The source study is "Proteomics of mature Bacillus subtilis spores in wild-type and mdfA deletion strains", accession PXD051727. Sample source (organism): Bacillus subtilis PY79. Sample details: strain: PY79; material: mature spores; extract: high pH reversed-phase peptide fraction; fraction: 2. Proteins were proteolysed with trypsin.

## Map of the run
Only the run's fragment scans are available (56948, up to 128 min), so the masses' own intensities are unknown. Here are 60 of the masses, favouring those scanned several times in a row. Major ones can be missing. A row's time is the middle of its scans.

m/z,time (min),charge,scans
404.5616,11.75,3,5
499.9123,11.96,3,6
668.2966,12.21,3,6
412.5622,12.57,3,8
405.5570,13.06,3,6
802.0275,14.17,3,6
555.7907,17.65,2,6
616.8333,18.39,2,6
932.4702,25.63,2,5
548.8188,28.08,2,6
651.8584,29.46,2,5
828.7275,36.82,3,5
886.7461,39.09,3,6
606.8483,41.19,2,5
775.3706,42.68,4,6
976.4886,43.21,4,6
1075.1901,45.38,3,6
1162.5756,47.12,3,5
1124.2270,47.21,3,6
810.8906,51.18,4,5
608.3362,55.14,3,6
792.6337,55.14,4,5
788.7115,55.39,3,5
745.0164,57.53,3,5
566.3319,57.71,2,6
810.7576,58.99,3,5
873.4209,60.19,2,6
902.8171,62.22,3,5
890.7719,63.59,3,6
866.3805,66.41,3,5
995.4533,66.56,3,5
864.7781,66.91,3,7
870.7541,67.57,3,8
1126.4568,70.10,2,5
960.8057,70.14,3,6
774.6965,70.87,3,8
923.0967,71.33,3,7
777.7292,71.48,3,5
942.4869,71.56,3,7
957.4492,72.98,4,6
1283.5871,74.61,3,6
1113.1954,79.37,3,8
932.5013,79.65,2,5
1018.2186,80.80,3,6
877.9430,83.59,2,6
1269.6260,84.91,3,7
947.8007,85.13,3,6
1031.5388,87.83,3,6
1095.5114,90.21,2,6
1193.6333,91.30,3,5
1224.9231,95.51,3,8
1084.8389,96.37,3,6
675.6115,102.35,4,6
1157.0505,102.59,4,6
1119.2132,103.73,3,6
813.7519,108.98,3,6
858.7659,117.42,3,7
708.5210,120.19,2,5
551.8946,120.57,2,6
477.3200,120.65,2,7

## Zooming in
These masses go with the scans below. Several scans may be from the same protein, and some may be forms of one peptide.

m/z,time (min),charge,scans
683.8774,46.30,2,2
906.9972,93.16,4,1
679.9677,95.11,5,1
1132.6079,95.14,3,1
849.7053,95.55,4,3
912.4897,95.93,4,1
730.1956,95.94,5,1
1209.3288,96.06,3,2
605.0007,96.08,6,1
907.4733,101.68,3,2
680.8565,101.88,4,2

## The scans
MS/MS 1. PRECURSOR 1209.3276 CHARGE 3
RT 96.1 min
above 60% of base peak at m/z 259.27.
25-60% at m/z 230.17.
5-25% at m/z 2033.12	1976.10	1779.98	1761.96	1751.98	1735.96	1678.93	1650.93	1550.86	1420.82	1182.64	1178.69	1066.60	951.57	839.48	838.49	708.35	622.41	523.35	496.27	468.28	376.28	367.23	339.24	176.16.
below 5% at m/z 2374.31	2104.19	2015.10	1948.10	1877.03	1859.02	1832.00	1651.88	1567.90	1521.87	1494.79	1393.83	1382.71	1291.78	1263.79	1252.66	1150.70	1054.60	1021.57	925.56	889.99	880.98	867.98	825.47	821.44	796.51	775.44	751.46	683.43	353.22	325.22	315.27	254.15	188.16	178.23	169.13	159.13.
Identified fragments: 376.28 (y1); 523.35 (y2); 622.41 (y3); 751.46 (y4); 838.49 (y5); 951.57 (y6); 1066.60 (y7); 1252.66 (y9); 1494.79 (y11); 367.23 (b1); 496.27 (b2); 708.35 (b4); 821.44 (b5); 1178.69 (b6); 1291.78 (b7); 1420.82 (b8); 775.44 (b9(2+)); 889.99 (b11(2+)); 880.98 (b11-H2O(2+)); 2015.10 (b14-NH3); 339.24 (a1); 468.28 (a2); 1150.70 (a6); 1263.79 (a7); 254.15 (int. PVG); 353.22 (int. PVGV); 683.43 (int. PDLK[+229.1629]); 796.51 (int. PDLK[+229.1629]I); 925.56 (int. PDLK[+229.1629]IE); 230.17 (tag ion)
Rank 1: [+229.1629]-HEPDLK[+229.1629]IEEQTPVGVLEADDLSEVFK[+229.1629] via the M+1 peak (85%)
From: Spore coat protein B (cotB, P07789)

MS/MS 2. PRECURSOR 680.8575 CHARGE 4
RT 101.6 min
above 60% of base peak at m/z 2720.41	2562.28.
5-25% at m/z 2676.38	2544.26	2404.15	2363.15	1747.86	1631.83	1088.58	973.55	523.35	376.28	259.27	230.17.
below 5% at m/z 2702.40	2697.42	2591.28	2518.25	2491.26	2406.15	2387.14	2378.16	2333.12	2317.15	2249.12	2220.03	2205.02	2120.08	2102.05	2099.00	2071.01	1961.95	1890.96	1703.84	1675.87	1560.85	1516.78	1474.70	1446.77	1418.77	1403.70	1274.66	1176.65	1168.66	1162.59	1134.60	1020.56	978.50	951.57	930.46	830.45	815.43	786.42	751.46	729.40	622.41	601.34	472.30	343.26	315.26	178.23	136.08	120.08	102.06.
Identified fragments: 376.28 (y1); 523.35 (y2); 622.41 (y3); 751.46 (y4); 951.57 (y6); 2249.12 (y18); 2378.16 (y19); 343.26 (b1); 472.30 (b2); 1474.70 (b12-NH3); 315.26 (a1); 2720.41 (parent); 102.06 (immonium E); 120.08 (immonium F); 136.08 (immonium Y); 230.17 (tag ion)
Rank 1: [+229.1629]-IEGQT[+79.9663]PSGVLEADYLSEVFK[+229.1629] (40%) / [+229.1629]-IEGQTPSGVLEADY[+79.9663]LSEVFK[+229.1629] (25%)
The site of the modification is ambiguous.
From: a variant or close relative of Spore coat protein B (cotB, P07789), if the peptide is right

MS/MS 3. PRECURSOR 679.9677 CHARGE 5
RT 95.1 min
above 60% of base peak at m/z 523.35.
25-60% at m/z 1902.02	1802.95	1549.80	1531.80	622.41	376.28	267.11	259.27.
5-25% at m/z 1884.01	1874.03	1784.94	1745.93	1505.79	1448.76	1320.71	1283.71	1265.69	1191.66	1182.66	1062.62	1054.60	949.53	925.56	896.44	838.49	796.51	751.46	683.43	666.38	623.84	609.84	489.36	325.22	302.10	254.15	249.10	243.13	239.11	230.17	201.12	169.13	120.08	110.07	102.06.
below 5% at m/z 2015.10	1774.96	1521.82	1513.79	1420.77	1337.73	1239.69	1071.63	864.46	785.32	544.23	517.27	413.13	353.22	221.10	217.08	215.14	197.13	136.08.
Identified fragments: 376.28 (y1); 523.35 (y2); 622.41 (y3); 751.46 (y4); 838.49 (y5); 267.11 (b2); 949.53 (b6); 1062.62 (b7); 1191.66 (b8); 1320.71 (b9); 1448.76 (b10); 1549.80 (b11); 517.27 (b11(3+)); 1745.93 (b13); 1802.95 (b14); 1902.02 (b15); 2015.10 (b16); 249.10 (b2-H2O); 1531.80 (b11-H2O); 864.46 (b13-H2O(2+)); 1784.94 (b14-H2O); 1884.01 (b15-H2O); 239.11 (a2); 1420.77 (a10); 1521.82 (a11); 1774.96 (a14); 1874.03 (a15); 169.13 (int. PV-CO); 197.13 (int. PV); 201.12 (int. LS); 215.14 (int. IE-CO); 217.08 (int. SE); 243.13 (int. IE); 254.15 (int. PVG); 302.10 (int. ADD); 353.22 (int. PVGV); 683.43 (int. PDLK[+229.1629]); 796.51 (int. PDLK[+229.1629]I); 925.56 (int. PDLK[+229.1629]IE); 102.06 (immonium E); 110.07 (immonium H); 120.08 (immonium F); 230.17 (tag ion)
Rank 1: HEPDLK[+229.1629]IEEQTPVGVLEADDLSEVFK[+229.1629] (99%)
From: Spore coat protein B (cotB, P07789)

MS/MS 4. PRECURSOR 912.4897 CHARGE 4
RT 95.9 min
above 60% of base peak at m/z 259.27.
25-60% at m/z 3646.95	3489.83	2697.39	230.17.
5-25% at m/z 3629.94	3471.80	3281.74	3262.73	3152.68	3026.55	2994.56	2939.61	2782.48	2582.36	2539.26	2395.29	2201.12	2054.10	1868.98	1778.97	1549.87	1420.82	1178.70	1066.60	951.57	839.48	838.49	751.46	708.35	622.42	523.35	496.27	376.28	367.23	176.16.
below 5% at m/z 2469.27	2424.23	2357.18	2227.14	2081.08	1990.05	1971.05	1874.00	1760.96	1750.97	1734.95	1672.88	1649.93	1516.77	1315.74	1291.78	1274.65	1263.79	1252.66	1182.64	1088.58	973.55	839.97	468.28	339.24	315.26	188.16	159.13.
Relative to scan 3, this peptide measures about 251.13 Da heavier. Shared peaks include that scan's y1, y2, y3, y4 and y5.
Identified fragments: 376.28 (y1); 523.35 (y2); 622.42 (y3); 751.46 (y4); 838.49 (y5); 951.57 (y6); 1066.60 (y7); 1252.66 (y9); 1516.77 (y11); 1868.98 (y15); 2227.14 (y18); 2469.27 (y20); 2939.61 (y22); 367.23 (b1); 496.27 (b2); 708.35 (b4); 1178.70 (b6); 1291.78 (b7); 1420.82 (b8); 1549.87 (b9); 1778.97 (b11); 2395.29 (b17); 2081.08 (y17-NH3); 3262.73 (y25-H2O); 1760.96 (b11-H2O); 339.24 (a1); 468.28 (a2); 1263.79 (a7); 1750.97 (a11); 3646.95 (parent); 230.17 (tag ion)
Rank 1: [+229.1629]-HEPDLK[+229.1629]IEEQTPVGVLEADDLSEVFK[+229.1629], carrying a sodium ion in place of a proton (+21.982 Da) at an undetermined site (90%)
From: Spore coat protein B (cotB, P07789)

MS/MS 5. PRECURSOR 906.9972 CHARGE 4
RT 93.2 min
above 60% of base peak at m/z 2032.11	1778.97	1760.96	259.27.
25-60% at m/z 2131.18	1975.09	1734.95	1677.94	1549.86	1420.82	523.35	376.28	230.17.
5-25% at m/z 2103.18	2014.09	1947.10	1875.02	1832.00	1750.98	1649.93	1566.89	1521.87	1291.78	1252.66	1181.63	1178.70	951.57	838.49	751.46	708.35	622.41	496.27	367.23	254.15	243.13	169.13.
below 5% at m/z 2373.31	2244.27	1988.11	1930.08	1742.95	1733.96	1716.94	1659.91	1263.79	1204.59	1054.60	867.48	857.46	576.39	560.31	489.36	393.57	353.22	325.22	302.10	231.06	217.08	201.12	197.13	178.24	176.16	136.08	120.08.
Relative to scan 3, this peptide measures about 229.16 Da heavier. Recurring here: scan 3's y1, y2, y3, y4 and y5. Moved by the same mass: that scan's b2 to 496.27, b6 to 1178.70, b7 to 1291.78, b8 to 1420.82, b9 to 1549.86.
Identified fragments: 376.28 (y1); 523.35 (y2); 622.41 (y3); 751.46 (y4); 838.49 (y5); 951.57 (y6); 1181.63 (y8); 1252.66 (y9); 367.23 (b1); 496.27 (b2); 708.35 (b4); 1178.70 (b6); 393.57 (b6(3+)); 1291.78 (b7); 1420.82 (b8); 1549.86 (b9); 1677.94 (b10); 1778.97 (b11); 1975.09 (b13); 2032.11 (b14); 2131.18 (b15); 2244.27 (b16); 2373.31 (b17); 1659.91 (b10-H2O); 1760.96 (b11-H2O); 2014.09 (b14-H2O); 1263.79 (a7); 1521.87 (a9); 1649.93 (a10); 1750.98 (a11); 1947.10 (a13); 2103.18 (a15); 169.13 (int. PV-CO); 197.13 (int. PV); 201.12 (int. LS); 217.08 (int. SE); 231.06 (int. DD); 243.13 (int. IE); 254.15 (int. PVG); 302.10 (int. ADD); 353.22 (int. PVGV); 120.08 (immonium F); 230.17 (tag ion)
Rank 1: [+229.1629]-HEPDLK[+229.1629]IEEQTPVGVLEADDLSEVFK[+229.1629] (99%)
From: Spore coat protein B (cotB, P07789)

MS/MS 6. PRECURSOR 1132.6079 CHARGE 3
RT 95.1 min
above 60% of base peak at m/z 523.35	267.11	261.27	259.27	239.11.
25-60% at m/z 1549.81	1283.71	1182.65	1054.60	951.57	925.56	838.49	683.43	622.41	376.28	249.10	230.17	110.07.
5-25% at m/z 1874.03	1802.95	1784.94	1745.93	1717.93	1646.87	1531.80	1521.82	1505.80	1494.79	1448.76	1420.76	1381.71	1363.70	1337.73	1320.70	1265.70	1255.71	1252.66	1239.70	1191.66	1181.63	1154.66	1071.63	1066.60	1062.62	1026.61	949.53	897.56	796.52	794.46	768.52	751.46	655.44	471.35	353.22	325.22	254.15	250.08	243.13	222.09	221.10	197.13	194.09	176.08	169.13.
Same neutral mass as scan 3, at another charge and at about the same time. The peaks in common include that scan's b11, b13, b14, y1, y2, y3, y4 and y5.
Identified fragments: 376.28 (y1); 523.35 (y2); 622.41 (y3); 751.46 (y4); 838.49 (y5); 951.57 (y6); 1066.60 (y7); 1181.63 (y8); 1252.66 (y9); 1381.71 (y10); 1494.79 (y11); 267.11 (b2); 949.53 (b6); 1062.62 (b7); 1191.66 (b8); 1320.70 (b9); 1448.76 (b10); 1549.81 (b11); 1646.87 (b12); 1745.93 (b13); 1802.95 (b14); 1363.70 (y10-H2O); 249.10 (b2-H2O); 1531.80 (b11-H2O); 1784.94 (b14-H2O); 239.11 (a2); 1420.76 (a10); 1521.82 (a11); 1717.93 (a13); 169.13 (int. PV-CO); 197.13 (int. PV); 243.13 (int. IE); 254.15 (int. PVG); 353.22 (int. PVGV); 471.35 (int. LK[+229.1629]); 683.43 (int. PDLK[+229.1629]); 796.52 (int. PDLK[+229.1629]I); 925.56 (int. PDLK[+229.1629]IE); 110.07 (immonium H); 230.17 (tag ion)
Rank 1: HEPDLK[+229.1629]IEEQTPVGVLEADDLSEVFK[+229.1629] (99%)
From: Spore coat protein B (cotB, P07789)

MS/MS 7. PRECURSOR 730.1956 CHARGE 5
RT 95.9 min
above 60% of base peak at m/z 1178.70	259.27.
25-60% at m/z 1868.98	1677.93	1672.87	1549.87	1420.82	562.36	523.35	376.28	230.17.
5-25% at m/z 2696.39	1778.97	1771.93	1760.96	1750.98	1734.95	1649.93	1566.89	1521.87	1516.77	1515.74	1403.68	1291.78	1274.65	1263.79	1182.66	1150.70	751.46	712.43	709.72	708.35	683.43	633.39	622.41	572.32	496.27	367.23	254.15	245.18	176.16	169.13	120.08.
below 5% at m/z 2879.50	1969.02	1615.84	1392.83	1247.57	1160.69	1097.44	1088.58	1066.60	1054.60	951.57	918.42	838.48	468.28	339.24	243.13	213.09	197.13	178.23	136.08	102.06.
The same neutral mass as scan 4, in a different charge state and at about the same time. A modification may sit on another residue here, which would move the fragments between the two sites. The peaks in common include scan 4's y1, y2, y3, y4, y5, y6, y11 and y15.
Identified fragments: 376.28 (y1); 523.35 (y2); 622.41 (y3); 751.46 (y4); 838.48 (y5); 951.57 (y6); 1088.58 (y7); 1274.65 (y9); 1403.68 (y10); 1516.77 (y11); 1615.84 (y12); 1672.87 (y13); 1771.93 (y14); 1868.98 (y15); 367.23 (b1); 496.27 (b2); 708.35 (b4); 1178.70 (b6); 1291.78 (b7); 1420.82 (b8); 1549.87 (b9); 1677.93 (b10); 1778.97 (b11); 2696.39 (b20); 1160.69 (b6-H2O); 1760.96 (b11-H2O); 2879.50 (b22-NH3); 339.24 (a1); 468.28 (a2); 1150.70 (a6); 1263.79 (a7); 1392.83 (a8); 1521.87 (a9); 1649.93 (a10); 1750.98 (a11); 169.13 (int. PV-CO); 197.13 (int. PV); 213.09 (int. PD); 243.13 (int. IE); 254.15 (int. PVG); 683.43 (int. PDLK[+229.1629]); 102.06 (immonium E); 120.08 (immonium F); 230.17 (tag ion)
Rank 1: [+229.1629]-HEPDLK[+229.1629]IEEQTPVGVLEADDLSEVFK[+229.1629], carrying a sodium ion in place of a proton (+21.982 Da) at an undetermined site (90%)
From: Spore coat protein B (cotB, P07789)

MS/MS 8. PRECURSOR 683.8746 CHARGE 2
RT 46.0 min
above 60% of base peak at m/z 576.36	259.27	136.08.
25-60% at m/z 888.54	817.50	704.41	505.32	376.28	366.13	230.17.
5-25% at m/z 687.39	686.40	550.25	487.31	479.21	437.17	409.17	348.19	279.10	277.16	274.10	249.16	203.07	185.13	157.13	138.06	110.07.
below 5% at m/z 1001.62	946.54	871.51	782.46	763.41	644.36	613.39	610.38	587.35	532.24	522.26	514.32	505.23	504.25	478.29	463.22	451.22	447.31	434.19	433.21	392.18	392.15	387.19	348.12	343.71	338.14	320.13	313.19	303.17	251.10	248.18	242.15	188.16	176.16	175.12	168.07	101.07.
Identified fragments: 376.28 (y1); 505.32 (y2); 576.36 (y3); 704.41 (y4); 817.50 (y5); 888.54 (y6); 1001.62 (y7); 203.07 (b2); 366.13 (b3); 479.21 (b4); 550.25 (b5); 487.31 (y2-H2O); 686.40 (y4-H2O); 687.39 (y4-NH3); 871.51 (y6-NH3); 348.12 (b3-H2O); 532.24 (b5-H2O); 338.14 (a3); 451.22 (a4); 522.26 (a5); 157.13 (int. IA-CO); 185.13 (int. IA); 242.15 (int. LQ); 249.16 (int. YI-CO); 251.10 (int. DY-CO); 277.16 (int. YI); 279.10 (int. DY); 313.19 (int. ALQ); 348.19 (int. YIA); 392.18 (int. DYI); 463.22 (int. DYIA); 101.07 (immonium Q); 136.08 (immonium Y); 230.17 (tag ion)
Rank 1: SDYIALQAEK[+229.1629] (99%)
From: Spore coat protein B (cotB, P07789)

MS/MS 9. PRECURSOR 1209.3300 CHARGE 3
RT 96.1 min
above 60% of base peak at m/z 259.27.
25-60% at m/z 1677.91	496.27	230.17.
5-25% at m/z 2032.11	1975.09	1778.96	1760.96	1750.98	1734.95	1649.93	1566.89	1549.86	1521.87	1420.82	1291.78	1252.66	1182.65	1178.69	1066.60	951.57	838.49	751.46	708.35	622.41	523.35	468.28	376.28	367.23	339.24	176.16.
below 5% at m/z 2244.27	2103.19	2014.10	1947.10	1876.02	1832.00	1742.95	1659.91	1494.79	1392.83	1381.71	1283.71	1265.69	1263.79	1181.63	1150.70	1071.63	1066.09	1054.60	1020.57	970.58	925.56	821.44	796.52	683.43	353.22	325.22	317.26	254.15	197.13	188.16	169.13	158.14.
Identified fragments: 376.28 (y1); 523.35 (y2); 622.41 (y3); 751.46 (y4); 838.49 (y5); 951.57 (y6); 1066.60 (y7); 1181.63 (y8); 1252.66 (y9); 1381.71 (y10); 1494.79 (y11); 367.23 (b1); 496.27 (b2); 708.35 (b4); 821.44 (b5); 1178.69 (b6); 1291.78 (b7); 1420.82 (b8); 1549.86 (b9); 1677.91 (b10); 1778.96 (b11); 1876.02 (b12); 1975.09 (b13); 2032.11 (b14); 1066.09 (b15(2+)); 2244.27 (b16); 1659.91 (b10-H2O); 1760.96 (b11-H2O); 2014.10 (b14-H2O); 339.24 (a1); 468.28 (a2); 1150.70 (a6); 1263.79 (a7); 1392.83 (a8); 1521.87 (a9); 1649.93 (a10); 1750.98 (a11); 1947.10 (a13); 169.13 (int. PV-CO); 197.13 (int. PV); 254.15 (int. PVG); 353.22 (int. PVGV); 683.43 (int. PDLK[+229.1629]); 796.52 (int. PDLK[+229.1629]I); 925.56 (int. PDLK[+229.1629]IE); 230.17 (tag ion)
Rank 1: [+229.1629]-HEPDLK[+229.1629]IEEQTPVGVLEADDLSEVFK[+229.1629] via the M+1 peak (99%)
From: Spore coat protein B (cotB, P07789)

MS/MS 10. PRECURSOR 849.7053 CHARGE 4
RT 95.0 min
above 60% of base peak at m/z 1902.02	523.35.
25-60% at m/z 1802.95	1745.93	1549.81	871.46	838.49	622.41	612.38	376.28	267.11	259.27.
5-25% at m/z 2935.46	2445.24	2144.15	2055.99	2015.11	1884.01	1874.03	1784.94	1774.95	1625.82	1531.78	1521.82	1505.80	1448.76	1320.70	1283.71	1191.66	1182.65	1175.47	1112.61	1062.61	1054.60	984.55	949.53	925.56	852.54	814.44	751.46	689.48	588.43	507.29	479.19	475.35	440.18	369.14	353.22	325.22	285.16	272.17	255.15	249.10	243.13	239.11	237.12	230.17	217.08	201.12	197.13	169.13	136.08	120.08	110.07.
The same neutral mass as scan 6, at another charge and at about the same time. Recurring here: scan 6's b11, b13, b14, y1, y2, y3, y4 and y5.
Identified fragments: 376.28 (y1); 523.35 (y2); 622.41 (y3); 751.46 (y4); 838.49 (y5); 267.11 (b2); 479.19 (b4); 949.53 (b6); 1062.61 (b7); 1191.66 (b8); 1320.70 (b9); 1448.76 (b10); 1549.81 (b11); 1745.93 (b13); 1802.95 (b14); 1902.02 (b15); 2015.11 (b16); 2144.15 (b17); 2445.24 (b20); 249.10 (b2-H2O); 1784.94 (b14-H2O); 1884.01 (b15-H2O); 239.11 (a2); 1521.82 (a11); 1774.95 (a14); 1874.03 (a15); 169.13 (int. PV-CO); 197.13 (int. PV); 201.12 (int. LS); 217.08 (int. SE); 243.13 (int. IE); 353.22 (int. PVGV); 925.56 (int. PDLK[+229.1629]IE); 110.07 (immonium H); 120.08 (immonium F); 230.17 (tag ion)
Rank 1: HEPDLK[+229.1629]IEEQTPVGVLEADDLSEVFK[+229.1629] (99%)
From: Spore coat protein B (cotB, P07789)

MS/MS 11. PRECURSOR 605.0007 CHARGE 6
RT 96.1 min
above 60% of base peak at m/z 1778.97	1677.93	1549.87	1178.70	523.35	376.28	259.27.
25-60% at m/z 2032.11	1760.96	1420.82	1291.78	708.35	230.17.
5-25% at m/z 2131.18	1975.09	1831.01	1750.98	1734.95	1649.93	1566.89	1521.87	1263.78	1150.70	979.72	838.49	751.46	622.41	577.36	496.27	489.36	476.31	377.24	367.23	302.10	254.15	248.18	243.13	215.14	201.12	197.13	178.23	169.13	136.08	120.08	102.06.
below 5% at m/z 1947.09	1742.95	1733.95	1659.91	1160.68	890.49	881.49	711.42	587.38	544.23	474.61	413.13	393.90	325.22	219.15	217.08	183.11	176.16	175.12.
The same neutral mass as scan 5, at another charge, but 3 min later. Shared peaks include that scan's b13, b14, b15, y1, y2, y3, y4 and y5.
Identified fragments: 376.28 (y1); 523.35 (y2); 622.41 (y3); 751.46 (y4); 838.49 (y5); 367.23 (b1); 496.27 (b2); 708.35 (b4); 1178.70 (b6); 1291.78 (b7); 1420.82 (b8); 1549.87 (b9); 1677.93 (b10); 1778.97 (b11); 1975.09 (b13); 2032.11 (b14); 2131.18 (b15); 1160.68 (b6-H2O); 1659.91 (b10-H2O); 1760.96 (b11-H2O); 1150.70 (a6); 1263.78 (a7); 1521.87 (a9); 1649.93 (a10); 1750.98 (a11); 1947.09 (a13); 169.13 (int. PV-CO); 183.11 (int. LS-H2O); 197.13 (int. PV); 201.12 (int. LS); 215.14 (int. IE-CO); 217.08 (int. SE); 243.13 (int. IE); 254.15 (int. PVG); 302.10 (int. ADD); 102.06 (immonium E); 120.08 (immonium F); 230.17 (tag ion)
Rank 1: [+229.1629]-HEPDLK[+229.1629]IEEQTPVGVLEADDLSEVFK[+229.1629] (99%)
From: Spore coat protein B (cotB, P07789)

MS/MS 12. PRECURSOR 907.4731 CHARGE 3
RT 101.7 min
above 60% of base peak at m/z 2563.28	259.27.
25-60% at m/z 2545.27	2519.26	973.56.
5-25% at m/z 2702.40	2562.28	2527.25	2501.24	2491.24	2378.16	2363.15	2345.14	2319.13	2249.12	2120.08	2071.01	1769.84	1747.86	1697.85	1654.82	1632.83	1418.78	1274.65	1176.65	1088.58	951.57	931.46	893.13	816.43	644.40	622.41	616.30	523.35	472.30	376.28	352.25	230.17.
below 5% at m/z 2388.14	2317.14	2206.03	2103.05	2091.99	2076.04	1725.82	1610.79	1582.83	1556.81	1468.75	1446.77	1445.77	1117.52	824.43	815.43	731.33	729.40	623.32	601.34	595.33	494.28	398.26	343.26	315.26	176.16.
Identified fragments: 376.28 (y1); 523.35 (y2); 622.41 (y3); 951.57 (y6); 2249.12 (y18); 2378.16 (y19); 343.26 (b1); 472.30 (b2); 2345.14 (b19); 315.26 (a1); 2317.14 (a19); 230.17 (tag ion)
Rank 1: [+229.1629]-IEGQT[+79.9663]PSGVLEADYLSEVFK[+229.1629] (20%) / [+229.1629]-IEGQTPSGVLEADY[+79.9663]LSEVFK[+229.1629] (5%)
The site of the modification is ambiguous.
From: a variant or close relative of Spore coat protein B (cotB, P07789), if the peptide is right

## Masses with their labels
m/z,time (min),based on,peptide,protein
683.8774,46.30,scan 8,SDYIALQAEK[+229.1629],cotB
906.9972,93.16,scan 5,[+229.1629]-HEPDLK[+229.1629]IEEQTPVGVLEADDLSEVFK[+229.1629],cotB
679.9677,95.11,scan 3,HEPDLK[+229.1629]IEEQTPVGVLEADDLSEVFK[+229.1629],cotB
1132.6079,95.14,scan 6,HEPDLK[+229.1629]IEEQTPVGVLEADDLSEVFK[+229.1629],cotB
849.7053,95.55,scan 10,HEPDLK[+229.1629]IEEQTPVGVLEADDLSEVFK[+229.1629],cotB
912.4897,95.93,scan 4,[+229.1629]-HEPDLK[+229.1629]IEEQTPVGVLEADDLSEVFK[+229.1629] + a sodium ion in place of a proton (+21.982 Da) (site open),cotB
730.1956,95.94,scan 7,[+229.1629]-HEPDLK[+229.1629]IEEQTPVGVLEADDLSEVFK[+229.1629] with a sodium ion in place of a proton (+21.982 Da) (unlocalised),cotB
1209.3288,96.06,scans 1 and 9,[+229.1629]-HEPDLK[+229.1629]IEEQTPVGVLEADDLSEVFK[+229.1629] via the M+1 peak,cotB
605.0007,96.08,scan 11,[+229.1629]-HEPDLK[+229.1629]IEEQTPVGVLEADDLSEVFK[+229.1629],cotB
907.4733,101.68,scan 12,[+229.1629]-IEGQT[+79.9663]PSGVLEADYLSEVFK[+229.1629] (only a guess),"a variant or close relative of cotB, if the peptide is right"
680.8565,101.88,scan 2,[+229.1629]-IEGQT[+79.9663]PSGVLEADYLSEVFK[+229.1629] (only a guess),"a variant or close relative of cotB, if the peptide is right"

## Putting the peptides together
- Scans 1, 3, 4, 5, 6, 7, 8, 9, 10 and 11: 2 peptides of Spore coat protein B (cotB, P07789). These scans cover residues 47-56 and 148-173 of its 380 residues. Scans 2 and 12 may belong here too.